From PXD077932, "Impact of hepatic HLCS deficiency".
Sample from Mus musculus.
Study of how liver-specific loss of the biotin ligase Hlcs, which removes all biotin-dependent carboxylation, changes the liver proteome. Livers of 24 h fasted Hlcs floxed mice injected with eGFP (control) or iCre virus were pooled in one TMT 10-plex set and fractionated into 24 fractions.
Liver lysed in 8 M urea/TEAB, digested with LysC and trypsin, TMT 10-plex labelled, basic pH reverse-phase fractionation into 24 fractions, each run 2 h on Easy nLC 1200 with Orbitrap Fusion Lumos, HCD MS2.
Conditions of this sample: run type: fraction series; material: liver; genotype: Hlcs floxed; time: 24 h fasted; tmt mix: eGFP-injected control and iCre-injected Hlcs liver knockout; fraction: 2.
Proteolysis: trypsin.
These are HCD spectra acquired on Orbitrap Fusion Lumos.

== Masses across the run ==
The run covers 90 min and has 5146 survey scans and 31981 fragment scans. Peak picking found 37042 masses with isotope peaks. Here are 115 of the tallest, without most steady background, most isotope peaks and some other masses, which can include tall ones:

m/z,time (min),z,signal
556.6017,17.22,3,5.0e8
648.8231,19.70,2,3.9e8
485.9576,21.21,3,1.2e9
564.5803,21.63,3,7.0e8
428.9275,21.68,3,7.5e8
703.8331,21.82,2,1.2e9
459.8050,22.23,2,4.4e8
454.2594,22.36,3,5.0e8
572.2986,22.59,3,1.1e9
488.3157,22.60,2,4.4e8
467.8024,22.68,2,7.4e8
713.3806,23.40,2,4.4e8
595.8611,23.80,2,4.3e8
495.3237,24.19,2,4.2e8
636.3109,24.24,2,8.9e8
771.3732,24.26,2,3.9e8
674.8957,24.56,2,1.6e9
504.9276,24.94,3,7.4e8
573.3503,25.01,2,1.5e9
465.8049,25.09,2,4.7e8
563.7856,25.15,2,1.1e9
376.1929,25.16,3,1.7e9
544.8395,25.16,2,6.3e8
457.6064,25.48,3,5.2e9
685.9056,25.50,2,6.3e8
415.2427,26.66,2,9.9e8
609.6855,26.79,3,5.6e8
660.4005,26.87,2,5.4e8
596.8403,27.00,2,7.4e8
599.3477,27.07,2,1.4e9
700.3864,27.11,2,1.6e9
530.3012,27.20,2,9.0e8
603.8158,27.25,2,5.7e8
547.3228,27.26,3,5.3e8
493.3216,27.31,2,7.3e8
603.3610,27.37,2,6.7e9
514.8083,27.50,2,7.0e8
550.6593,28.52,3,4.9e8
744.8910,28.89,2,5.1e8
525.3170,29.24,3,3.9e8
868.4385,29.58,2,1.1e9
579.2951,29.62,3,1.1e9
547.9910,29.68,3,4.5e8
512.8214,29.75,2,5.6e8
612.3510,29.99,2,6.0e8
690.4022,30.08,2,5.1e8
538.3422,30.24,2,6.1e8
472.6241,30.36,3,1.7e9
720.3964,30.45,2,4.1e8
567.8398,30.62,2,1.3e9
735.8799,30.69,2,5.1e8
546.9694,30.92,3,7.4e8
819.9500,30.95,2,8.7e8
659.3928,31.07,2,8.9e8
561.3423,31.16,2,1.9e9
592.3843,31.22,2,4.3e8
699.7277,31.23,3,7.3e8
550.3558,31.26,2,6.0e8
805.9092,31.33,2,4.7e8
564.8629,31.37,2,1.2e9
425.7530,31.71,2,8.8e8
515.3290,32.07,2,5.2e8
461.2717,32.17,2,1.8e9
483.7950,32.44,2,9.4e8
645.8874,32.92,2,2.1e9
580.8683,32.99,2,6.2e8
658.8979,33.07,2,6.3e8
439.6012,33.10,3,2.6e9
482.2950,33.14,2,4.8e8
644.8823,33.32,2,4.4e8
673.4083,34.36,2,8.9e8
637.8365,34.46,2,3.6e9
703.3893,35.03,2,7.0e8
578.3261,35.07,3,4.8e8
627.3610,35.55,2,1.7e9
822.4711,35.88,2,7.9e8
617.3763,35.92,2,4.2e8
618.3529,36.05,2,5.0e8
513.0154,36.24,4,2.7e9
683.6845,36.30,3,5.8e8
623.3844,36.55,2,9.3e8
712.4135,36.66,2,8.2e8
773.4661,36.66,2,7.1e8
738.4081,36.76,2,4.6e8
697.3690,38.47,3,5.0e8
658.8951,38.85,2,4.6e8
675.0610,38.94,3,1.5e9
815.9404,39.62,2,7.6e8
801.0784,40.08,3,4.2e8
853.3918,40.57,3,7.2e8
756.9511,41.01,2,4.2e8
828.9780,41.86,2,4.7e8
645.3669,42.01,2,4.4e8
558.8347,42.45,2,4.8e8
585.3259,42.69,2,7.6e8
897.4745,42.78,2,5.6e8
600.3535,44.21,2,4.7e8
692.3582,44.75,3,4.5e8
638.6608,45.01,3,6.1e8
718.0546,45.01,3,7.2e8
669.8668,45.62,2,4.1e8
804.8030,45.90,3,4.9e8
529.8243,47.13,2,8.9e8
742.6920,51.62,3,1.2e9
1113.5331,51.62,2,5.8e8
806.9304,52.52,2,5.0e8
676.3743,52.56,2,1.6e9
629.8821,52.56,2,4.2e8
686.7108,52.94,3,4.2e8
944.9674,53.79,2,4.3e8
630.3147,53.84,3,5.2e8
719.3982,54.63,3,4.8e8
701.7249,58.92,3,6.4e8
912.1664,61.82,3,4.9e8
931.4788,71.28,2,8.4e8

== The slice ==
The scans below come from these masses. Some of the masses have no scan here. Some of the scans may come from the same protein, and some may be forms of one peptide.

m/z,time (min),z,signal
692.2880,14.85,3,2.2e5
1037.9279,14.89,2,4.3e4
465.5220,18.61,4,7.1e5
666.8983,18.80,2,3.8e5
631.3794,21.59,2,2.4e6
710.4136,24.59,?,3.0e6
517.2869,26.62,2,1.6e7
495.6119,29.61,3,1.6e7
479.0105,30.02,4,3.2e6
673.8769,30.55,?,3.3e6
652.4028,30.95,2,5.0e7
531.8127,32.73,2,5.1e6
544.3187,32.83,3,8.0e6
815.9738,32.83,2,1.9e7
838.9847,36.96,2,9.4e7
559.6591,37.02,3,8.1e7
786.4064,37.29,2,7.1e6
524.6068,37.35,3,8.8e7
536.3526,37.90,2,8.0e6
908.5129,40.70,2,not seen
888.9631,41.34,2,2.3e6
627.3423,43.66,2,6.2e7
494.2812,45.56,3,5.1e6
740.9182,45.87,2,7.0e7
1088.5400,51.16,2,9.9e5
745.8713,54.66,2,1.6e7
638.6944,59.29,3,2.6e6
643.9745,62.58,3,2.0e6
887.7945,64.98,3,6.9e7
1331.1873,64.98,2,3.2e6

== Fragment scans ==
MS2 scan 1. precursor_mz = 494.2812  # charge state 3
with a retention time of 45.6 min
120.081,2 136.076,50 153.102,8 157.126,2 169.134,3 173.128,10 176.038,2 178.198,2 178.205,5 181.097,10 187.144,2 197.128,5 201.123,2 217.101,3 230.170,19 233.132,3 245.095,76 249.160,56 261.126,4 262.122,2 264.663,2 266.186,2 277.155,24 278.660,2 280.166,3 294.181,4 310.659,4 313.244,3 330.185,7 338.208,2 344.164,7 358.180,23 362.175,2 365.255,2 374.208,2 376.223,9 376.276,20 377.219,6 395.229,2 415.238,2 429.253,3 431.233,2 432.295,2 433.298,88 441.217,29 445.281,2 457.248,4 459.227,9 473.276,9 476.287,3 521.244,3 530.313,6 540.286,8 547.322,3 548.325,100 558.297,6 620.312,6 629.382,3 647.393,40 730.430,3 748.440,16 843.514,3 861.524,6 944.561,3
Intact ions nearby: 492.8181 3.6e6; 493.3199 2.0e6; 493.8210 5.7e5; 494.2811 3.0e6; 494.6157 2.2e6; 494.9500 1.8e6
Peak identities:
imm(Y)	136.076
int VP-CO	169.134
int TV-CO	173.128
int VP	197.128
int TV	201.123
int PM[Oxidation]-CO	217.101
whole tag	230.170
int M[Oxidation]I-CO	233.132
int PM[Oxidation]	245.095
a(2)+	249.160
int M[Oxidation]I	261.126
b(2)+	277.155
int VPM[Oxidation]	344.164
int PM[Oxidation]I	358.180
int M[Oxidation]IT	362.175
b(3)+	376.223
y(1)+	376.276
y(2)+	433.298
a(4)+	445.281
int IVPM[Oxidation]	457.248
int PM[Oxidation]IT	459.227
b(4)+	473.276
y(3)-H2O+	530.313
y(3)+	548.325
int PM[Oxidation]ITV	558.297
b(5)+	620.312
y(4)-H2O+	629.382
y(4)+	647.393
y(5)-H2O+	730.430
y(5)+	748.440
y(6)-H2O+	843.514
y(6)+	861.524
y(7)-CH4SO+	944.561
Putative peptide: YIVPM[Oxidation]ITVDGK[TMT6plex] [very high]
Source protein: Aldo-keto reductase family 1 member A1 (Akr1a1, Q9JII6)

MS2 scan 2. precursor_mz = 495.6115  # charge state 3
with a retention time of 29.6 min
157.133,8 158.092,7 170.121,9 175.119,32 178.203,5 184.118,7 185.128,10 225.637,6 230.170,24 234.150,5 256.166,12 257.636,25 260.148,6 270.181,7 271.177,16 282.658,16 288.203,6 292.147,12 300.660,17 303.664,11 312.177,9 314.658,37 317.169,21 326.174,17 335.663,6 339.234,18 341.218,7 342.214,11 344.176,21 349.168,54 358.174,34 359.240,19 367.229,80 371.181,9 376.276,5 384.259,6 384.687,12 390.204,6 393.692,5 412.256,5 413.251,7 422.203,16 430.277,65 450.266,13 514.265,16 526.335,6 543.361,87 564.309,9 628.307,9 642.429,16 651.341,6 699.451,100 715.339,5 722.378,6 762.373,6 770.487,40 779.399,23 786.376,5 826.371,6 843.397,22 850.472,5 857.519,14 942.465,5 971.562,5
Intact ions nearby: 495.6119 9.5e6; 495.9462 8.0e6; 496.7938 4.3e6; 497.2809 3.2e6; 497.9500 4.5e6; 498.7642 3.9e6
Peak identities:
int LA-CO	157.133
y(1)-NH3+	158.092
y(1)+	175.119
b(1)++	184.118
int LA	185.128
whole tag	230.170
int LAA	256.166
b(2)++	257.636
int GVL	270.181
y(2)-NH3+	271.177
y(2)+	288.203
b(3)++	314.658
a(1)+	339.234
int AGVL	341.218
y(3)-NH3+	342.214
b(4)-H2O++	349.168
b(4)++	358.174
y(3)+	359.240
b(1)+	367.229
b(5)-H2O++	384.687
b(5)++	393.692
y(4)-NH3+	413.251
b(6)++	422.203
y(4)+	430.277
b(2)-CH4SO+	450.266
b(2)+	514.265
y(5)-NH3+	526.335
y(5)+	543.361
b(3)-CH4SO+	564.309
b(3)+	628.307
y(6)+	642.429
b(4)-CH4SO+	651.341
y(7)+	699.451
b(4)+	715.339
b(5)-CH4SO+	722.378
y(8)+	770.487
b(6)-CH4SO+	779.399
b(5)+	786.376
b(6)-NH3+	826.371
b(6)+	843.397
y(9)+	857.519
b(7)+	942.465
y(10)+	971.562
Putative peptide: [TMT6plex]-HM[Oxidation]NSAGVLAALR [very high]
Source protein: 3'(2'),5'-bisphosphate nucleotidase 1 (Bpnt1, Q9Z0S1)

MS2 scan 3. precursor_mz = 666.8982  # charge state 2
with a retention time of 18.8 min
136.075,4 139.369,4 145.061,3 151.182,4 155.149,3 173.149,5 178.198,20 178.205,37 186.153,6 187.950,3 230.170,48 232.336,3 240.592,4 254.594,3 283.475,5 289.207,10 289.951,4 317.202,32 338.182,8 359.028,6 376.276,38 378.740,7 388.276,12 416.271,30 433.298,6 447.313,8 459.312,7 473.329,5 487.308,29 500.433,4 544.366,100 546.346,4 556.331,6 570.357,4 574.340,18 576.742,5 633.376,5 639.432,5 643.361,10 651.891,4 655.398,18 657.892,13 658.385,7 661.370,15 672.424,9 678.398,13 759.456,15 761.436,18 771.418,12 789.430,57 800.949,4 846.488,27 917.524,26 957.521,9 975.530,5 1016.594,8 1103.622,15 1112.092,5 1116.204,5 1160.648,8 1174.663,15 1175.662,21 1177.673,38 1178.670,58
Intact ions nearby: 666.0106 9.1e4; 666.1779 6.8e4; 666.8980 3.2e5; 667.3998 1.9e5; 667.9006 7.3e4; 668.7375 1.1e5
Peak identities:
whole tag	230.170
a(1)+	289.207
b(1)+	317.202
y(1)+	376.276
a(2)+	388.276
b(2)+	416.271
y(2)+	447.313
a(3)+	459.312
b(3)+	487.308
y(3)+	544.366
a(4)+	546.346
b(4)-H2O+	556.331
b(4)+	574.340
a(5)+	633.376
b(5)-H2O+	643.361
y(4)-NH3+	655.398
prec-H2O++	657.892
prec-NH3++	658.385
b(5)+	661.370
y(4)+	672.424
y(5)+	759.456
a(6)+	761.436
b(6)-H2O+	771.418
b(6)+	789.430
y(6)+	846.488
y(7)+	917.524
b(8)+	957.521
y(8)+	1016.594
Putative peptide: [TMT6plex]-SVASSQPAK[TMT6plex] [very high]
Source protein: Tight junction protein 1 (Tjp1, P39447)

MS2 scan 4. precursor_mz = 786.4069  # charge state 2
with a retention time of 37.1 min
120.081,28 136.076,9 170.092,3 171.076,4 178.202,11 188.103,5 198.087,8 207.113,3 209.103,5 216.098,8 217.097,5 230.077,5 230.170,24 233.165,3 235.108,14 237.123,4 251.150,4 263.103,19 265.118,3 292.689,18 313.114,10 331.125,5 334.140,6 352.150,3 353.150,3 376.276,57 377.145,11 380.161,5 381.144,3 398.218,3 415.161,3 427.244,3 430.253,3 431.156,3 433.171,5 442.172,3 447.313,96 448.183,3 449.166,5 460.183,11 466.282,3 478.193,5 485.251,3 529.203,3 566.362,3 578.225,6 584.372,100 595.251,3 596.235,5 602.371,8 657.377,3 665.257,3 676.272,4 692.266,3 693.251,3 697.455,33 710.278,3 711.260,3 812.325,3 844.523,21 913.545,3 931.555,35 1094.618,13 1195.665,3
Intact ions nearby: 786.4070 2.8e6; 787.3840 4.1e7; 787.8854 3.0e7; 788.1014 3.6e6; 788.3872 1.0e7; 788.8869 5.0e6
Peak identities:
imm(F)	120.081
imm(Y)	136.076
int NT-CO	188.103
int NT-H2O	198.087
int HA	209.103
int NT	216.098
int DN	230.077
whole tag	230.170
a(2)+	235.108
int TY-CO	237.123
int IH	251.150
b(2)+	263.103
int TY	265.118
int DNT-H2O	313.114
int DNT	331.125
int TYS-H2O	334.140
int TYS	352.150
y(1)+	376.276
b(3)+	377.145
int FIH	398.218
y(2)+	447.313
b(4)-H2O+	460.183
y(6)++	466.282
b(4)+	478.193
int SFIH	485.251
y(3)-H2O+	566.362
y(3)+	584.372
y(4)+	697.455
b(6)-H2O+	710.278
b(6)-NH3+	711.260
y(5)+	844.523
y(6)-H2O+	913.545
y(6)+	931.555
y(7)+	1094.618
y(8)+	1195.665
Putative peptide: FDNTYSFIHAK[TMT6plex] [very high]
Source protein: SEC14-like protein 2 (Sec14l2, Q99J08)

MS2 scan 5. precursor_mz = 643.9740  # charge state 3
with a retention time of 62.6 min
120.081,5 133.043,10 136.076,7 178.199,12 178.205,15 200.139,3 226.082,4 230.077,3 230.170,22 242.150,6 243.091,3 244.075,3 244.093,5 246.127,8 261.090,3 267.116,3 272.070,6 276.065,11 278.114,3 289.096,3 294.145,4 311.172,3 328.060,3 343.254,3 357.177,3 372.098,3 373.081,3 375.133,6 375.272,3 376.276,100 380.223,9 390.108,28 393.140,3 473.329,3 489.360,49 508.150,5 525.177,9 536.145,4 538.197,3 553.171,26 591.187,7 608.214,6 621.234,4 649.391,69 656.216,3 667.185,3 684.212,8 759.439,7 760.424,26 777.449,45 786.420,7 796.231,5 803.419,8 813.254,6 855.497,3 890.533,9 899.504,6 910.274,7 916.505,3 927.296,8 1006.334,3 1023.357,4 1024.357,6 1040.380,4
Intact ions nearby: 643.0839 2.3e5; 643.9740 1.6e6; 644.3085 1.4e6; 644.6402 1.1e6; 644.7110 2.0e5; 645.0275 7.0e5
Peak identities:
a(1)+	133.043
imm(Y)	136.076
int EN-H2O	226.082
int DN	230.077
whole tag	230.170
int LQ	242.150
int EN	244.093
int ME	261.090
b(2)+	276.065
int NY	278.114
int QC[Carbamidomethyl]	289.096
int ENL	357.177
b(3)-H2O+	372.098
b(3)-NH3+	373.081
int MEN	375.133
y(1)+	376.276
b(3)+	390.108
int DNY	393.140
y(2)+	489.360
a(4)+	525.177
b(4)-NH3+	536.145
int NYME	538.197
b(4)+	553.171
y(3)+	649.391
a(5)+	656.216
b(5)-NH3+	667.185
b(5)+	684.212
y(4)-H2O+	759.439
y(4)-NH3+	760.424
y(4)+	777.449
b(6)-NH3+	796.231
b(6)+	813.254
y(5)+	890.533
b(7)-NH3+	910.274
b(7)+	927.296
b(8)-NH3+	1023.357
b(8)+	1040.380
Putative peptide: C[Carbamidomethyl]DNYMENLLQC[Carbamidomethyl]IK[TMT6plex] [very high]
Source protein: Proline dehydrogenase 1, mitochondrial (Prodh, Q9WU79)

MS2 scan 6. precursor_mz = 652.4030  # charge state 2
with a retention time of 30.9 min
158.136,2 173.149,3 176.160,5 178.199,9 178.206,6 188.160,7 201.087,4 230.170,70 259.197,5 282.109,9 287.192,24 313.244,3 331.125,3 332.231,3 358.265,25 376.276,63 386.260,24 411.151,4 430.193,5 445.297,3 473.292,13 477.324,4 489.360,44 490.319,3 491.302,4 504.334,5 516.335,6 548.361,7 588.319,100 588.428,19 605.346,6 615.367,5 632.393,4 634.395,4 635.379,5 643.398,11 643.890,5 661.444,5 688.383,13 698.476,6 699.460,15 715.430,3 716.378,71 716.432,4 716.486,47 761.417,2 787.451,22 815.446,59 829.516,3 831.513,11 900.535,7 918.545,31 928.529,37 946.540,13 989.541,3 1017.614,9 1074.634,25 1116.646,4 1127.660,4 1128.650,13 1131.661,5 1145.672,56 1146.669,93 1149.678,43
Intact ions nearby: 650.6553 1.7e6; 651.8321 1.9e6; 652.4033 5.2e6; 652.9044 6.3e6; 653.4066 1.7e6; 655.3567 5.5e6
Peak identities:
whole tag	230.170
a(1)+	259.197
b(1)+	287.192
int SDQ	331.125
a(2)+	358.265
y(1)+	376.276
b(2)+	386.260
int VSDQ	430.193
a(3)+	445.297
b(3)+	473.292
y(2)+	489.360
b(4)+	588.319
y(3)+	588.428
prec-H2O++	643.398
prec-NH3++	643.890
a(5)+	688.383
y(4)-H2O+	698.476
y(4)-NH3+	699.460
b(5)+	716.378
y(4)+	716.486
a(6)+	787.451
b(6)+	815.446
y(5)+	831.513
y(6)-H2O+	900.535
y(6)+	918.545
b(7)+	928.529
y(7)+	1017.614
Putative peptide: [TMT6plex]-GVSDQVLK[TMT6plex] [very high]
Source protein: a variant or close relative of ATP-binding cassette sub-family D member 3 (Abcd3, P55096)

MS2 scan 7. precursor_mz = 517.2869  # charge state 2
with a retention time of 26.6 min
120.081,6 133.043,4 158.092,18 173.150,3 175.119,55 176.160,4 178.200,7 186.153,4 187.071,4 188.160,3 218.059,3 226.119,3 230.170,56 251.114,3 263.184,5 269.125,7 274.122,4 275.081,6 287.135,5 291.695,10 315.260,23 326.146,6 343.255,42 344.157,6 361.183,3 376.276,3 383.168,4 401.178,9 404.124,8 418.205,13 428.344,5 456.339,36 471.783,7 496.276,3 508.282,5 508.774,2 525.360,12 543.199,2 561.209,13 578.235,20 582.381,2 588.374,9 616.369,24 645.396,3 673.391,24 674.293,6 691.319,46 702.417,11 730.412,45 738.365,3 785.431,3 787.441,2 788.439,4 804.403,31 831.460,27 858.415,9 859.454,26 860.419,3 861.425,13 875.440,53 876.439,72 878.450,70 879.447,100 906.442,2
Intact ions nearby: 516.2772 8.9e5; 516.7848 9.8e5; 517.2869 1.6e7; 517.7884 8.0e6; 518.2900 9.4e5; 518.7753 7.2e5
Peak identities:
imm(C(cam))	133.043
y(1)-NH3+	158.092
y(1)+	175.119
int GE	187.071
int C[Carbamidomethyl]G	218.059
whole tag	230.170
int LC[Carbamidomethyl]	274.122
int C[Carbamidomethyl]GG	275.081
y(2)-NH3+	287.135
a(1)+	315.260
b(1)+	343.255
y(3)-NH3+	344.157
y(3)+	361.183
y(4)-NH3+	401.178
int C[Carbamidomethyl]GGE	404.124
y(4)+	418.205
a(2)+	428.344
b(2)+	456.339
prec-H2O++	508.282
prec-NH3++	508.774
y(5)-NH3+	561.209
y(5)+	578.235
a(3)+	588.374
b(3)+	616.369
a(4)+	645.396
b(4)+	673.391
y(6)-NH3+	674.293
y(6)+	691.319
a(5)+	702.417
b(5)+	730.412
a(6)+	831.460
b(6)+	859.454
Putative peptide: [TMT6plex]-LLC[Carbamidomethyl]GGER [very high]
Source protein: Aldehyde dehydrogenase X, mitochondrial (Aldh1b1, Q9CZS1)

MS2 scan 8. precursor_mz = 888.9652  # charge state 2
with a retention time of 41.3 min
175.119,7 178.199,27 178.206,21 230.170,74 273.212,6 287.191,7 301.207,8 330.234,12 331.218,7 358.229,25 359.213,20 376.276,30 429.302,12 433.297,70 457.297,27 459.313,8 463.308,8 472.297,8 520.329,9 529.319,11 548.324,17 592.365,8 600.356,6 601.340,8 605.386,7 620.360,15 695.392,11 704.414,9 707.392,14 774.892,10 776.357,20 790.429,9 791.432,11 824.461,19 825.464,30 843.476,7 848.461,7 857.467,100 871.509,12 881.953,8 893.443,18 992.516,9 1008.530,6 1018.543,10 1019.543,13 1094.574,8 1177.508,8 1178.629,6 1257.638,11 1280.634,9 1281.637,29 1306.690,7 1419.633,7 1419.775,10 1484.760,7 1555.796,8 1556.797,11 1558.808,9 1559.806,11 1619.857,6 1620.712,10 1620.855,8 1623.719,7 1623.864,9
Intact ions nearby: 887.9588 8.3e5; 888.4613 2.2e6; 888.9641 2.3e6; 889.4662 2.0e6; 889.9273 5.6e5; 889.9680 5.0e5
Peak identities:
whole tag	230.170
b(1)+	287.191
a(2)+	330.234
b(2)+	358.229
y(1)+	376.276
a(3)+	429.302
y(2)+	433.297
b(3)+	457.297
y(3)+	548.324
a(4)+	592.365
b(4)+	620.360
y(4)+	695.392
b(5)+	707.392
b(6)-CH4SO+	790.429
b(8)-CH4SO+	1018.543
b(10)-CH4SO+	1280.634
Putative peptide: [TMT6plex]-GAVYSM[Oxidation]VEFN[Deamidated]GK[TMT6plex] [very high]
Source protein: DNA damage-binding protein 1 (Ddb1, Q3U1J4)

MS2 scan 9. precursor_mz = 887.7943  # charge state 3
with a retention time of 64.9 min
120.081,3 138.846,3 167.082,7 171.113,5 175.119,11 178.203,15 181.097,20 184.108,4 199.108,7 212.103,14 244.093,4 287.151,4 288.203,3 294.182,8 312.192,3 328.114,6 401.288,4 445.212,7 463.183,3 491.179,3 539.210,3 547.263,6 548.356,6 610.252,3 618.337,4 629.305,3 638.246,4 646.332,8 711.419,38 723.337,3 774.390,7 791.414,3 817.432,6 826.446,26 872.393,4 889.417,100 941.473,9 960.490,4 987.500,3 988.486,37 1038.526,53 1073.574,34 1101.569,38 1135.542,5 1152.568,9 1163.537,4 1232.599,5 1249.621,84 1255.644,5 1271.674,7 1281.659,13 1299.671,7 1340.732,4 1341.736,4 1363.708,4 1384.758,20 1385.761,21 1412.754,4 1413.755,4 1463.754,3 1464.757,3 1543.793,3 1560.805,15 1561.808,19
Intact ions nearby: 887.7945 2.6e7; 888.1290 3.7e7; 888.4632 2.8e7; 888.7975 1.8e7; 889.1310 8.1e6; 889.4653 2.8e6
Peak identities:
imm(F)	120.081
int PT-CO	171.113
y(1)+	175.119
int PT-H2O	181.097
int PN-CO	184.108
int PT	199.108
int PN	212.103
int EN	244.093
b(2)-NH3+	287.151
y(2)+	288.203
int LPT-H2O	294.182
int LPT	312.192
int PDD	328.114
y(3)+	401.288
b(7)++	445.212
int PDDY	491.179
int PNPDD	539.210
b(4)+	547.263
y(4)+	548.356
a(5)+	618.337
b(5)-NH3+	629.305
int PDDYF	638.246
b(5)+	646.332
y(5)+	711.419
b(6)+	774.390
y(6)+	826.446
b(7)-NH3+	872.393
b(7)+	889.417
y(7)+	941.473
a(8)+	960.490
b(8)+	988.486
y(8)+	1038.526
a(9)+	1073.574
b(9)+	1101.569
y(9)-NH3+	1135.542
y(9)+	1152.568
y(10)-NH3+	1232.599
y(10)+	1249.621
a(11)+	1271.674
b(11)-H2O+	1281.659
b(11)+	1299.671
a(12)+	1384.758
a(12)+ iso1	1385.761
b(12)+	1412.754
b(12)+ iso1	1413.755
y(12)+	1463.754
y(12)+ iso1	1464.757
y(13)-NH3+	1543.793
y(13)+	1560.805
y(13)+ iso1	1561.808
Putative peptide: FRENVQDVLPTLPNPDDYFLLR [very high]
Source protein: SEC14-like protein 2 (Sec14l2, Q99J08)

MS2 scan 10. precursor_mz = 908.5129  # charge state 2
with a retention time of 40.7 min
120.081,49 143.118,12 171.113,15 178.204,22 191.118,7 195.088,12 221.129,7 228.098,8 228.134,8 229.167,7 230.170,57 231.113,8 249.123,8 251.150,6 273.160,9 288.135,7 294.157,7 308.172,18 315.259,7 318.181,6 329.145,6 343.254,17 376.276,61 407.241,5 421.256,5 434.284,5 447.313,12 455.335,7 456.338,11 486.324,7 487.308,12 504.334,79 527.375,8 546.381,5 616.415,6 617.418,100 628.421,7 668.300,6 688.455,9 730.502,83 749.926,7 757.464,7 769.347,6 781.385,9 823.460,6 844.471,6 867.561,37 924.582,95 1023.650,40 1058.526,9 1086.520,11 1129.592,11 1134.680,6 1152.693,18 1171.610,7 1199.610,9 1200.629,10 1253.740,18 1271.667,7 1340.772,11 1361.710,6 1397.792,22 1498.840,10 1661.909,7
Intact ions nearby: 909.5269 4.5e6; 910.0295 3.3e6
Peak identities:
imm(F)	120.081
a(2)+	143.118
b(2)+	171.113
int GH	195.088
int FT-CO	221.129
whole tag	230.170
int FT-H2O	231.113
int FT	249.123
int HL	251.150
int VGH	294.157
int GHL	308.172
b(3)+	318.181
y(1)+	376.276
int VGHL	407.241
int GHLI	421.256
y(2)-H2O+	486.324
y(2)-NH3+	487.308
y(2)+	504.334
y(3)+	617.418
y(4)+	730.502
y(12)++	749.926
y(13)++	823.460
y(5)+	867.561
y(6)+	924.582
y(7)+	1023.650
a(11)+	1058.526
b(11)+	1086.520
y(8)-H2O+	1134.680
y(8)+	1152.693
a(12)+	1171.610
b(12)+	1199.610
y(9)+	1253.740
y(10)+	1340.772
y(11)+	1397.792
y(12)+	1498.840
Putative peptide: VAFTGSTEVGHLIQK[TMT6plex] [very high]
Source protein: Aldehyde dehydrogenase X, mitochondrial (Aldh1b1, Q9CZS1)

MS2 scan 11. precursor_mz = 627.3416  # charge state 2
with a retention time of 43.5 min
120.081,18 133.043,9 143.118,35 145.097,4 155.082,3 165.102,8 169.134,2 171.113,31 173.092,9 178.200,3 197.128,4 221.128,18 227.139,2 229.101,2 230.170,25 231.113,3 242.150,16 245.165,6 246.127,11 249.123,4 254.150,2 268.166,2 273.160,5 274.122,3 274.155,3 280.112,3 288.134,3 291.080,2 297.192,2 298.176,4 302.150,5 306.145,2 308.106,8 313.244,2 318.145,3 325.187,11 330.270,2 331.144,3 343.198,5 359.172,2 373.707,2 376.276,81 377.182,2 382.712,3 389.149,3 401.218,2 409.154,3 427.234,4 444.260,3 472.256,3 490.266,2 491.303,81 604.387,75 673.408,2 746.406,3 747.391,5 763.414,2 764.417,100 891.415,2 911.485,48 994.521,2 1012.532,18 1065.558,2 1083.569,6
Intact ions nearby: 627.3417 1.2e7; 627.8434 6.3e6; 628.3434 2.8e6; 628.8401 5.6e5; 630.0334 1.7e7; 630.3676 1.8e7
Peak identities:
imm(F)	120.081
imm(C(cam))	133.043
a(2)+	143.118
int AT-CO	145.097
int AT-H2O	155.082
b(2)+	171.113
int AT	173.092
int TF-CO	221.128
whole tag	230.170
int TF-H2O	231.113
b(3)+	242.150
int C[Carbamidomethyl]L-CO	246.127
int TF	249.123
int C[Carbamidomethyl]L	274.122
int FC[Carbamidomethyl]-CO	280.112
int FC[Carbamidomethyl]	308.106
b(4)-H2O+	325.187
b(4)+	343.198
y(4)-H2O++	373.707
y(1)+	376.276
y(4)++	382.712
int C[Carbamidomethyl]LD	389.149
int TFC[Carbamidomethyl]	409.154
b(5)-H2O+	472.256
b(5)+	490.266
y(2)+	491.303
y(3)+	604.387
y(4)-H2O+	746.406
y(4)-NH3+	747.391
y(4)+	764.417
y(5)+	911.485
y(6)-H2O+	994.521
y(6)+	1012.532
y(7)-H2O+	1065.558
y(7)+	1083.569
Putative peptide: GLATFC[Carbamidomethyl]LDK[TMT6plex] [very high]
Source protein: Membrane-associated progesterone receptor component 1 (Pgrmc1, O55022) (or a close relative)

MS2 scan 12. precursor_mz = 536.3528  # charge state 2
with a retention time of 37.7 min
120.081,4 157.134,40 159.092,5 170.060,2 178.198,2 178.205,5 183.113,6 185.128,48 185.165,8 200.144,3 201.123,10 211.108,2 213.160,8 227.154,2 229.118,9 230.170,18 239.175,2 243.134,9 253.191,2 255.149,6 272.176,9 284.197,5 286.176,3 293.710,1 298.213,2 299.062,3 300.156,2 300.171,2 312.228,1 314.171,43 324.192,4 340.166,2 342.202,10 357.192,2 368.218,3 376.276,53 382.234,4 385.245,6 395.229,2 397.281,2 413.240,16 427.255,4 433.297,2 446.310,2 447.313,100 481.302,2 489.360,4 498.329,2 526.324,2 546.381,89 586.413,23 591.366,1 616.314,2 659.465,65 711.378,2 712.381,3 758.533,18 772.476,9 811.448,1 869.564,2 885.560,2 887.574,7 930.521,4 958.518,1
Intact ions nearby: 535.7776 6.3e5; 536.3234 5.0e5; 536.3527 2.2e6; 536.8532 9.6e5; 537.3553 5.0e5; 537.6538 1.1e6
Peak identities:
a(2)+	157.134
b(2)+	185.128
int VL-CO	185.165
int EV-CO	201.123
int EV-H2O	211.108
int VL	213.160
int EV	229.118
whole tag	230.170
int LE	243.134
int LVA	284.197
a(3)+	286.176
int VLV	312.228
b(3)+	314.171
int LEV-H2O	324.192
int LEV	342.202
y(1)+	376.276
a(4)+	385.245
b(4)-H2O+	395.229
b(4)+	413.240
y(2)+	447.313
a(5)+	498.329
b(5)+	526.324
y(3)+	546.381
y(4)+	659.465
y(5)+	758.533
y(6)-H2O+	869.564
y(6)+	887.574
Putative peptide: ALEVLVAK[TMT6plex] [very high]
Source protein: Aldo-keto reductase family 1 member A1 (Akr1a1, Q9JII6)

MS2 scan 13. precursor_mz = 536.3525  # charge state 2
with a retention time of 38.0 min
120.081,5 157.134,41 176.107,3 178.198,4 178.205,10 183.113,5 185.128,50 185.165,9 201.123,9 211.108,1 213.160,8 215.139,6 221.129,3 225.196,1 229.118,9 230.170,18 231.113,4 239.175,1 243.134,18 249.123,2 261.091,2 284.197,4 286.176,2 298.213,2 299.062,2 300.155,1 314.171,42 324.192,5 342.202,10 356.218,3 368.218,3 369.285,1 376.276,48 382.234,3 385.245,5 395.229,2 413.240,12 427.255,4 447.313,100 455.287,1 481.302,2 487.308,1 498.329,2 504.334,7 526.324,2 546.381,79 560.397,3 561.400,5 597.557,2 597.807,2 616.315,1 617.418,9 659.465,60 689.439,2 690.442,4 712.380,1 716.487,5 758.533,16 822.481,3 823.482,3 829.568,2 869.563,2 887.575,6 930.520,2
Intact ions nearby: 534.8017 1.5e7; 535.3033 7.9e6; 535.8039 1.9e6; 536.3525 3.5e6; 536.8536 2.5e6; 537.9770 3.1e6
Same precursor as scan 12 and at about the same time. Recurring here: scan 12's b(4)+, b(5)+, y(1)+, y(2)+, y(3)+, y(4)+, y(5)+ and y(6)+.
Peak identities:
a(2)+	157.134
b(2)+	185.128
int VL-CO	185.165
int EV-CO	201.123
int EV-H2O	211.108
int VL	213.160
int LE-CO	215.139
int EV	229.118
whole tag	230.170
int LE	243.134
int LVA	284.197
a(3)+	286.176
b(3)+	314.171
int LEV-H2O	324.192
int LEV	342.202
y(1)+	376.276
a(4)+	385.245
b(4)-H2O+	395.229
b(4)+	413.240
y(2)+	447.313
int LEVL	455.287
a(5)+	498.329
b(5)+	526.324
y(3)+	546.381
y(4)+	659.465
y(5)+	758.533
y(6)-H2O+	869.563
y(6)+	887.575
Putative peptide: ALEVLVAK[TMT6plex] [very high]
Source protein: Aldo-keto reductase family 1 member A1 (Akr1a1, Q9JII6)

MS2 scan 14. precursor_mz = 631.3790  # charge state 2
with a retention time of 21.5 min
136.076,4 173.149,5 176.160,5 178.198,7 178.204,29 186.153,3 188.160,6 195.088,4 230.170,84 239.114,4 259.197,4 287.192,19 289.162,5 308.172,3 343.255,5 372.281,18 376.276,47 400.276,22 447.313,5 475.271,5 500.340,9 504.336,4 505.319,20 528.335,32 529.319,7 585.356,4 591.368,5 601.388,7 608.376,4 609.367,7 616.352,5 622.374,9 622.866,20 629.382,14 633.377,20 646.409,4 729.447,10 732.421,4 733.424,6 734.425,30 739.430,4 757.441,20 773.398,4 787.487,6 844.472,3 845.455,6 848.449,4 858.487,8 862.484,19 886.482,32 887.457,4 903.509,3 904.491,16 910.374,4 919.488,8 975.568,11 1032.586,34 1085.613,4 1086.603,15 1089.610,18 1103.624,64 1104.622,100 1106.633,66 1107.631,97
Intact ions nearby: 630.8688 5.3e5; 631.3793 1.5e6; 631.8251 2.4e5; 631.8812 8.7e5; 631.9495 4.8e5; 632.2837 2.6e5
Peak identities:
whole tag	230.170
a(1)+	259.197
b(1)+	287.192
a(2)+	372.281
y(1)+	376.276
b(2)+	400.276
a(3)+	500.340
y(2)+	505.319
b(3)+	528.335
a(4)+	601.388
y(3)-NH3+	616.352
prec-H2O++	622.374
prec-NH3++	622.866
b(4)+	629.382
y(3)+	633.377
a(5)+	729.447
y(4)+	734.425
b(5)-H2O+	739.430
b(5)+	757.441
y(5)-H2O+	844.472
y(5)-NH3+	845.455
a(6)+	858.487
y(5)+	862.484
b(6)+	886.482
y(6)+	975.568
Putative peptide: [TMT6plex]-GLQTQEK[TMT6plex] [very high]
Source protein: LYR motif-containing protein 1 (Lyrm1, Q9CQB7)

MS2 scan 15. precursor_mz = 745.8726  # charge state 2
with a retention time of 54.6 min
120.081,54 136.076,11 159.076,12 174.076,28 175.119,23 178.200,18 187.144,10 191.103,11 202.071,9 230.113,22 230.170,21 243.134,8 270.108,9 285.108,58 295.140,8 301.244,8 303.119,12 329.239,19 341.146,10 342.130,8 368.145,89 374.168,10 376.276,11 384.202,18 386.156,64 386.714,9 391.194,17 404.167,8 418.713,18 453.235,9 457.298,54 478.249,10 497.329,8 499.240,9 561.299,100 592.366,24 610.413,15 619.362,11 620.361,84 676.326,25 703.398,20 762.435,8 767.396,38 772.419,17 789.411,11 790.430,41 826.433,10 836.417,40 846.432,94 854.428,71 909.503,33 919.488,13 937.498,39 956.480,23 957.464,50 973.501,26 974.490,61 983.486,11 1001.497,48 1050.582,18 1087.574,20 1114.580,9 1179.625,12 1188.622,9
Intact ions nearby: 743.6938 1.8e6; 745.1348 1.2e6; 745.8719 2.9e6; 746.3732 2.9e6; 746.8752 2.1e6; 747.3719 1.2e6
Peak identities:
imm(F)	120.081
imm(Y)	136.076
y(2)+	191.103
y(3)-H2O+	230.113
whole tag	230.170
a(1)+	301.244
b(1)+	329.239
b(2)+	457.298
a(3)+	592.366
b(3)+	620.361
b(4)-CH4SO+	703.398
b(4)+	767.396
b(5)-CH4SO+	790.430
a(5)+	826.433
b(5)-H2O+	836.417
b(5)+	854.428
b(6)-CH4SO+	937.498
a(6)+	973.501
b(6)-H2O+	983.486
b(6)+	1001.497
b(7)-CH4SO+	1050.582
b(7)+	1114.580
b(8)-CH4SO+	1179.625
Putative peptide: [TMT6plex]-VQYM[Oxidation]SFLEGTA [very high]
Source protein: Acireductone dioxygenase (Adi1, Q99JT9)

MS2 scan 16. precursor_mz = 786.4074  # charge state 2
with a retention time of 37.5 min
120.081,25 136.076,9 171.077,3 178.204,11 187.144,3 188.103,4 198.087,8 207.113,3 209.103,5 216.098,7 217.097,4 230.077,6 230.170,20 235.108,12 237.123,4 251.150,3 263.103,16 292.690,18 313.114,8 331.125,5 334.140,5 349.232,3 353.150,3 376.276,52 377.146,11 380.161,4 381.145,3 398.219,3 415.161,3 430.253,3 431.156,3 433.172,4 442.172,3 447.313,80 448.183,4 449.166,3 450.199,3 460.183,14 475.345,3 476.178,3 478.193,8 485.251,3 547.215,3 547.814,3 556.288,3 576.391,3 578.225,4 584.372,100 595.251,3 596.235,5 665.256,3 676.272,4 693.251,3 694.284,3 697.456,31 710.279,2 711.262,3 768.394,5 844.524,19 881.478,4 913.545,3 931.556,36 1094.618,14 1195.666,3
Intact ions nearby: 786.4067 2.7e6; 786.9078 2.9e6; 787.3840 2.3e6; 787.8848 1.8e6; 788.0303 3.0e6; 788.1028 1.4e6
The same precursor as scan 4 and at about the same time. Recurring here: scan 4's y(1)+, y(2)+, y(3)+, y(4)+, y(5)+, y(6)+, y(7)+ and y(8)+.
Peak identities:
imm(F)	120.081
imm(Y)	136.076
int NT-CO	188.103
int NT-H2O	198.087
int HA	209.103
int NT	216.098
int DN	230.077
whole tag	230.170
a(2)+	235.108
int IH	251.150
b(2)+	263.103
int DNT-H2O	313.114
int DNT	331.125
y(1)+	376.276
b(3)+	377.146
int FIH	398.219
y(2)+	447.313
a(4)+	450.199
b(4)-H2O+	460.183
b(4)+	478.193
int SFIH	485.251
y(7)++	547.814
y(3)+	584.372
y(4)+	697.456
b(6)-H2O+	710.279
b(6)-NH3+	711.262
y(5)+	844.524
y(6)-H2O+	913.545
y(6)+	931.556
y(7)+	1094.618
y(8)+	1195.666
Putative peptide: FDNTYSFIHAK[TMT6plex] [very high]
Source protein: SEC14-like protein 2 (Sec14l2, Q99J08)

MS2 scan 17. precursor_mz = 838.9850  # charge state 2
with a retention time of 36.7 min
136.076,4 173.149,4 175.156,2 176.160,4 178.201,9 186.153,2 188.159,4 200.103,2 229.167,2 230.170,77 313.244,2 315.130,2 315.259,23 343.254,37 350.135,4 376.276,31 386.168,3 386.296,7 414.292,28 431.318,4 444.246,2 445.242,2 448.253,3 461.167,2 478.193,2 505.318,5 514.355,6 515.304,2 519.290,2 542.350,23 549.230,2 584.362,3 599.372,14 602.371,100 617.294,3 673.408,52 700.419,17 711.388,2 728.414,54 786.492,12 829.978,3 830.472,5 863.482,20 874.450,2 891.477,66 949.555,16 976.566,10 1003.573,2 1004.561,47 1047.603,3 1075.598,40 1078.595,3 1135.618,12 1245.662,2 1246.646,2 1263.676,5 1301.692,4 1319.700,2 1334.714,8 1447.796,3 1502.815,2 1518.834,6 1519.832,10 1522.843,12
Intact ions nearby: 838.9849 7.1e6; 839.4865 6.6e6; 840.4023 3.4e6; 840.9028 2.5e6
Peak identities:
imm(Y)	136.076
int AQ	200.103
whole tag	230.170
int QGE	315.130
a(1)+	315.259
b(1)+	343.254
int GEY	350.135
y(1)+	376.276
int AQGE	386.168
a(2)+	386.296
b(2)+	414.292
int YIAP	445.242
int QGEY	478.193
y(2)+	505.318
a(3)+	514.355
b(3)+	542.350
y(3)-H2O+	584.362
b(4)+	599.372
y(3)+	602.371
y(4)+	673.408
a(5)+	700.419
b(5)-NH3+	711.388
b(5)+	728.414
y(5)+	786.492
prec-H2O++	829.978
prec-NH3++	830.472
a(6)+	863.482
b(6)-NH3+	874.450
b(6)+	891.477
y(6)+	949.555
a(7)+	976.566
b(7)+	1004.561
a(8)+	1047.603
b(8)+	1075.598
y(7)+	1078.595
y(8)+	1135.618
y(9)-H2O+	1245.662
y(9)-NH3+	1246.646
y(9)+	1263.676
b(10)+	1301.692
y(10)+	1334.714
Putative peptide: [TMT6plex]-LAQGEYIAPEK[TMT6plex] [very high]
Source protein: Long-chain-fatty-acid--CoA ligase 1 (Acsl1, P41216) (or a close relative)

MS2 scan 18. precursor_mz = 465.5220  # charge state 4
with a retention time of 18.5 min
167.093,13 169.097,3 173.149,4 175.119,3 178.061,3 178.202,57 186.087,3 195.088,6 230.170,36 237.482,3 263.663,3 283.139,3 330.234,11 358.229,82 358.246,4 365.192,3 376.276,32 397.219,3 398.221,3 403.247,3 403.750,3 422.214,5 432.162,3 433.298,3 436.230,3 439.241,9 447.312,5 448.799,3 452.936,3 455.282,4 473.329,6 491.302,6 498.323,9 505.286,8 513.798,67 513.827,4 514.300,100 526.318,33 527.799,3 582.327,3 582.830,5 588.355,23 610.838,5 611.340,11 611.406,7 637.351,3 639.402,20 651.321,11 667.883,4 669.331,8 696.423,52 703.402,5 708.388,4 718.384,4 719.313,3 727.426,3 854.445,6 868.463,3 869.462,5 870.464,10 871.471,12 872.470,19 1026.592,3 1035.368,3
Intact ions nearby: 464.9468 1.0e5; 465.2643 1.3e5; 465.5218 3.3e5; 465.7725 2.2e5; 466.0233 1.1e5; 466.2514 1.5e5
Peak identities:
int GH-CO	167.093
int PA	169.097
int GQ	186.087
int GH	195.088
whole tag	230.170
int PGQ	283.139
a(1)+	330.234
b(1)+	358.229
y(1)+	376.276
int PGQR	439.241
b(2)+	455.282
y(2)+	491.302
a(3)+	498.323
y(7)-NH3++	505.286
y(7)++	513.798
b(3)+	526.318
y(8)++	582.327
y(8)++ iso1	582.830
y(3)+	588.355
y(9)++	610.838
a(4)+	611.406
b(4)+	639.402
int PGQRPD	651.321
b(5)+	696.423
y(4)-NH3+	727.426
y(7)+	1026.592
Putative peptide: [TMT6plex]-QPALGHPGQRPDK[TMT6plex] [very high]
Source protein: Tight junction protein 1 (Tjp1, P39447)

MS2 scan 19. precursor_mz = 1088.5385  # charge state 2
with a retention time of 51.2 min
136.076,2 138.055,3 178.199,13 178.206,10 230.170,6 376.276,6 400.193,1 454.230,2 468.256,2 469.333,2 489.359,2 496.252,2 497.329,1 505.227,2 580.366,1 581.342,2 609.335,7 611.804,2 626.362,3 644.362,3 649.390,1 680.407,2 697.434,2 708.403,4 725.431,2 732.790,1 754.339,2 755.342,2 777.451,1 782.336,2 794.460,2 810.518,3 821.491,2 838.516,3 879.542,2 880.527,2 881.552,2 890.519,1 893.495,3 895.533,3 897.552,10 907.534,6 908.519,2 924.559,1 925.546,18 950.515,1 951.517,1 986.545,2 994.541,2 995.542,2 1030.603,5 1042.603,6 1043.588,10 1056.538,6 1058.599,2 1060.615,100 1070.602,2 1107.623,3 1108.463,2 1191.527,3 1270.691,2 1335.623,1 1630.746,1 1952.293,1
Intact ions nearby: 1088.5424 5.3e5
Peak identities:
imm(Y)	136.076
whole tag	230.170
y(1)+	376.276
y(2)+	489.359
b(2)+	505.227
y(3)+	649.390
a(4)+	754.339
a(4)+ iso1	755.342
y(4)+	777.451
b(4)+	782.336
b(7)-CH4SO+	1108.463
Putative peptide: [TMT6plex]-C[Carbamidomethyl]DNYM[Oxidation]ENLLQC[Carbamidomethyl]IK[TMT6plex] picked at isotope +1 [high]
Source protein: Proline dehydrogenase 1, mitochondrial (Prodh, Q9WU79)

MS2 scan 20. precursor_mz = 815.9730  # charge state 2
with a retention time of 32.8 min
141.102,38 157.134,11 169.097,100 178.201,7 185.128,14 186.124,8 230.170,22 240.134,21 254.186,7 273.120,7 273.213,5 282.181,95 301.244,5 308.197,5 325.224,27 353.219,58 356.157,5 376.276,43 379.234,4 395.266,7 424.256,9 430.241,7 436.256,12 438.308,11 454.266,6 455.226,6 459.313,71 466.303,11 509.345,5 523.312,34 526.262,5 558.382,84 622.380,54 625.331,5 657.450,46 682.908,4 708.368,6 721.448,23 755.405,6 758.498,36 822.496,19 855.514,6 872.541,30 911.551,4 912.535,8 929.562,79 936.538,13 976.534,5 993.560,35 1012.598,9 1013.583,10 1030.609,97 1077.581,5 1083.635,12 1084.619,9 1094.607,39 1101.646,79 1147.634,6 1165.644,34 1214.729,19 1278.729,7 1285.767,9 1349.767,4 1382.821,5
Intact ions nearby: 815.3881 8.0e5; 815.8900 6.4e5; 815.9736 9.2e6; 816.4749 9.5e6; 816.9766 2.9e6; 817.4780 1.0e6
Peak identities:
a(2)+	157.134
b(2)+	185.128
whole tag	230.170
int APA	240.134
a(3)+	254.186
int TGN	273.120
b(3)+	282.181
a(4)+	325.224
b(4)+	353.219
y(1)+	376.276
a(5)+	438.308
int PALAT	454.266
y(2)-CH4SO+	459.313
b(5)+	466.303
y(2)+	523.312
y(3)-CH4SO+	558.382
y(3)+	622.380
y(4)-CH4SO+	657.450
y(4)+	721.448
y(5)-CH4SO+	758.498
y(5)+	822.496
y(6)-CH4SO+	872.541
y(7)-CH4SO+	929.562
y(6)+	936.538
y(7)-NH3+	976.534
y(7)+	993.560
y(8)-CH4SO+	1030.609
y(8)-NH3+	1077.581
y(8)+	1094.607
y(9)-CH4SO+	1101.646
y(9)-H2O+	1147.634
y(9)+	1165.644
y(10)-CH4SO+	1214.729
y(10)+	1278.729
y(11)-CH4SO+	1285.767
y(11)+	1349.767
y(12)-CH4SO+	1382.821
Putative peptide: LAPALATGNTVVM[Oxidation]K[TMT6plex] [very high]
Source protein: Aldehyde dehydrogenase X, mitochondrial (Aldh1b1, Q9CZS1)

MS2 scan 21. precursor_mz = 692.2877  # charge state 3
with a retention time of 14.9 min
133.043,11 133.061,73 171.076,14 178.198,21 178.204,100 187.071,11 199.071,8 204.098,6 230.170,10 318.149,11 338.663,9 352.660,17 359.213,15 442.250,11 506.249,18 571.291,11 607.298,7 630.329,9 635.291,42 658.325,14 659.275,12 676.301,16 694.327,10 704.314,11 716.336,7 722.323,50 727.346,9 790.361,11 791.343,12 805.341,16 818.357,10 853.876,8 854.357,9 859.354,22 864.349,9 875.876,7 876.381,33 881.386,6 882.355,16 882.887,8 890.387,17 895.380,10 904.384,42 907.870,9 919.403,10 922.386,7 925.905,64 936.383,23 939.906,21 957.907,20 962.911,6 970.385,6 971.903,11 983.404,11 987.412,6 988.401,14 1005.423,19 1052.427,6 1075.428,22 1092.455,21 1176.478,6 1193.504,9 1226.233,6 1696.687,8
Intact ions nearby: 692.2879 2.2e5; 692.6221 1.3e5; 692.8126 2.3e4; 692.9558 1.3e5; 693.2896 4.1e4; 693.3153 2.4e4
Peak identities:
imm(C(cam))	133.043
y(1)+	133.061
y(2)-NH3+	187.071
y(2)+	204.098
whole tag	230.170
b(1)+	359.213
b(2)-CH4SO+	442.250
b(2)+	506.249
b(3)-CH4SO+	571.291
a(3)+	607.298
b(3)+	635.291
b(4)-CH4SO+	658.325
y(7)-NH3+	659.275
y(7)+	676.301
a(4)+	694.327
b(4)-H2O+	704.314
b(4)+	722.323
y(8)+	805.341
b(5)-CH4SO+	818.357
a(5)+	854.357
y(9)-NH3+	859.354
b(13)++	864.349
y(9)+	876.381
b(5)+	882.355
b(14)++	907.870
b(6)-CH4SO+	919.403
b(15)++	936.383
b(16)++	971.903
b(6)+	983.404
y(10)-H2O+	987.412
y(10)-NH3+	988.401
y(10)+	1005.423
b(7)-H2O+	1052.427
y(11)-NH3+	1075.428
y(11)+	1092.455
y(12)-NH3+	1176.478
y(12)+	1193.504
Putative peptide: [TMT6plex]-EM[Oxidation]ESC[Carbamidomethyl]TSEAERDGSGAN [very high]
Source protein: Proline dehydrogenase 1, mitochondrial (Prodh, Q9WU79)

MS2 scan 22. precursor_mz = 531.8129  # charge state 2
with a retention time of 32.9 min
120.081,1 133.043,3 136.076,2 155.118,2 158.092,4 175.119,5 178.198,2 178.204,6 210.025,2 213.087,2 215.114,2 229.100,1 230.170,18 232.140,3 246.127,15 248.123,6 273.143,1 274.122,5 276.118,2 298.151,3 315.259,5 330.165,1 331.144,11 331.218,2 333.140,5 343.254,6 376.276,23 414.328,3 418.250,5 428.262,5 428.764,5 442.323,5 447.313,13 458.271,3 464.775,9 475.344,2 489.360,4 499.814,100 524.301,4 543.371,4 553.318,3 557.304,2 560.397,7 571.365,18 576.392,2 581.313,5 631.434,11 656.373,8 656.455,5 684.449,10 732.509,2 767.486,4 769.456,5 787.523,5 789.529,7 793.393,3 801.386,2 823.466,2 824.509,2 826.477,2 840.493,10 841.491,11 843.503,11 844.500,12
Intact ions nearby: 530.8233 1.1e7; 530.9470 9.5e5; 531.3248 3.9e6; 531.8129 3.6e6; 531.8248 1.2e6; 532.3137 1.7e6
Peak identities:
y(1)-NH3+	158.092
y(1)+	175.119
y(2)-NH3+	215.114
whole tag	230.170
y(2)+	232.140
a(1)+	315.259
b(1)+	343.254
a(2)+	414.328
y(4)-CH4SO+	428.262
b(2)+	442.323
prec-CH4SO++	499.814
a(3)+	543.371
y(5)-CH4SO+	557.304
b(3)+	571.365
y(6)-CH4SO+	656.373
a(4)+	656.455
b(4)+	684.449
b(5)-CH4SO+	767.486
b(6)-CH4SO+	824.509
Putative peptide: [TMT6plex]-IVELM[Oxidation]GR [high]
Source protein: Glycerol-3-phosphate dehydrogenase, mitochondrial (Gpd2, Q64521)

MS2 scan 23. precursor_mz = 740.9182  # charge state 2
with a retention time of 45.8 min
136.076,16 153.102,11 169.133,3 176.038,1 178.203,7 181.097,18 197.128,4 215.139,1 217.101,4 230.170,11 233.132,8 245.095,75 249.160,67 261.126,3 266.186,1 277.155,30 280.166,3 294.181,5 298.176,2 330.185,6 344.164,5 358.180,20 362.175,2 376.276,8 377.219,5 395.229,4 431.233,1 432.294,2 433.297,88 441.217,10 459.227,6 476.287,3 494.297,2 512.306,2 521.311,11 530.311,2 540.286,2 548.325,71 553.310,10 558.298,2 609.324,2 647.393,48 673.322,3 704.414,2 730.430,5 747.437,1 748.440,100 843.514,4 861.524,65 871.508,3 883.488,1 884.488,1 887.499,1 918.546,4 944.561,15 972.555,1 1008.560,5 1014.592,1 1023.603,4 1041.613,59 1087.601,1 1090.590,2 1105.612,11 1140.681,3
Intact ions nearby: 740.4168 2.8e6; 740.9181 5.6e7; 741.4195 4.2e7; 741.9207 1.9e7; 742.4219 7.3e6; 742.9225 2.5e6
The same neutral mass as scan 1, in a different charge state and at about the same time. Shared peaks include scan 1's b(2)+, y(1)+, y(2)+, y(3)+, y(4)+, y(5)+ and y(6)+.
Peak identities:
imm(Y)	136.076
int VP-CO	169.133
int VP	197.128
int IT	215.139
int PM[Oxidation]-CO	217.101
whole tag	230.170
int M[Oxidation]I-CO	233.132
int PM[Oxidation]	245.095
a(2)+	249.160
int M[Oxidation]I	261.126
b(2)+	277.155
int VPM[Oxidation]	344.164
int PM[Oxidation]I	358.180
int M[Oxidation]IT	362.175
y(1)+	376.276
y(2)+	433.297
int PM[Oxidation]IT	459.227
y(8)-CH4SO++	521.311
y(3)-H2O+	530.311
y(3)+	548.325
y(8)++	553.310
int PM[Oxidation]ITV	558.298
y(4)+	647.393
int PM[Oxidation]ITVD	673.322
y(5)-H2O+	730.430
y(5)+	748.440
y(6)-H2O+	843.514
y(6)+	861.524
y(7)-CH4SO+	944.561
y(7)+	1008.560
y(8)-CH4SO+	1041.613
y(8)-H2O+	1087.601
y(8)+	1105.612
y(9)-CH4SO+	1140.681
Putative peptide: YIVPM[Oxidation]ITVDGK[TMT6plex] [very high]
Source protein: Aldo-keto reductase family 1 member A1 (Akr1a1, Q9JII6)

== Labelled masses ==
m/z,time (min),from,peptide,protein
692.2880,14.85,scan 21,[TMT6plex]-EM[Oxidation]ESC[Carbamidomethyl]TSEAERDGSGAN,Prodh
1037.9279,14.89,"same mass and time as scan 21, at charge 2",[TMT6plex]-EM[Oxidation]ESC[Carbamidomethyl]TSEAERDGSGAN,Prodh
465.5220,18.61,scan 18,[TMT6plex]-QPALGHPGQRPDK[TMT6plex],Tjp1
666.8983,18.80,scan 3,[TMT6plex]-SVASSQPAK[TMT6plex],Tjp1
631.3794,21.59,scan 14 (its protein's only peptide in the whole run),[TMT6plex]-GLQTQEK[TMT6plex],Lyrm1 (rests on one peptide)
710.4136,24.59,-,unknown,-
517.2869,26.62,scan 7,[TMT6plex]-LLC[Carbamidomethyl]GGER,Aldh1b1
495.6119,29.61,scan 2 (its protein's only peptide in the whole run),[TMT6plex]-HM[Oxidation]NSAGVLAALR,Bpnt1 (rests on one peptide)
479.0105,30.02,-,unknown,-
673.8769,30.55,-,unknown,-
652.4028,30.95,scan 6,[TMT6plex]-GVSDQVLK[TMT6plex],a variant or close relative of Abcd3
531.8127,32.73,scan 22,[TMT6plex]-IVELM[Oxidation]GR,Gpd2
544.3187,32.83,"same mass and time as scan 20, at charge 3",LAPALATGNTVVM[Oxidation]K[TMT6plex],Aldh1b1
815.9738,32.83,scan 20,LAPALATGNTVVM[Oxidation]K[TMT6plex],Aldh1b1
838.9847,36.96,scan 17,[TMT6plex]-LAQGEYIAPEK[TMT6plex],Acsl1 (or a close relative)
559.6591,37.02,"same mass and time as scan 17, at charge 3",[TMT6plex]-LAQGEYIAPEK[TMT6plex],Acsl1 (or a close relative)
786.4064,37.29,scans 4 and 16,FDNTYSFIHAK[TMT6plex],Sec14l2
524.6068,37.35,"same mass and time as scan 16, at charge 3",FDNTYSFIHAK[TMT6plex],Sec14l2
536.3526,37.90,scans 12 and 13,ALEVLVAK[TMT6plex],Akr1a1
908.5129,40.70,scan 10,VAFTGSTEVGHLIQK[TMT6plex],Aldh1b1
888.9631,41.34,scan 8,[TMT6plex]-GAVYSM[Oxidation]VEFN[Deamidated]GK[TMT6plex],Ddb1
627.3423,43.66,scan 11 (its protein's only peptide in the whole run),GLATFC[Carbamidomethyl]LDK[TMT6plex],Pgrmc1 (or a close relative) (rests on one peptide)
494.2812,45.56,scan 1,YIVPM[Oxidation]ITVDGK[TMT6plex],Akr1a1
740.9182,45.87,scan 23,YIVPM[Oxidation]ITVDGK[TMT6plex],Akr1a1
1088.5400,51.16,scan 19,[TMT6plex]-C[Carbamidomethyl]DNYM[Oxidation]ENLLQC[Carbamidomethyl]IK[TMT6plex] picked at isotope +1,Prodh
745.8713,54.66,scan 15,[TMT6plex]-VQYM[Oxidation]SFLEGTA,Adi1
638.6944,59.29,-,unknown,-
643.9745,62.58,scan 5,C[Carbamidomethyl]DNYMENLLQC[Carbamidomethyl]IK[TMT6plex],Prodh
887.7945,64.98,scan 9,FRENVQDVLPTLPNPDDYFLLR,Sec14l2
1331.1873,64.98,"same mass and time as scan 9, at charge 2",FRENVQDVLPTLPNPDDYFLLR,Sec14l2

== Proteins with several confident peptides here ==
- Scans 1, 12, 13 and 23: 2 peptides of Aldo-keto reductase family 1 member A1 (Akr1a1, Q9JII6). These scans cover residues 146-153 and 298-308 of its 325 residues.
- Scans 3 and 18: 2 peptides of Tight junction protein 1 (Tjp1, P39447). These scans cover residues 175-183 and 1021-1033 of its 1745 residues.
- Scans 4, 9 and 16: 2 peptides of SEC14-like protein 2 (Sec14l2, Q99J08). These scans cover residues 19-40 and 365-375 of its 403 residues.
- Scans 5, 19 and 21: 2 peptides of Proline dehydrogenase 1, mitochondrial (Prodh, Q9WU79). These scans cover residues 158-174 and 207-219 of its 599 residues.
- Scans 7, 10 and 20: 3 peptides of Aldehyde dehydrogenase X, mitochondrial (Aldh1b1, Q9CZS1). These scans cover residues 198-211, 260-274 and 386-392 of its 519 residues.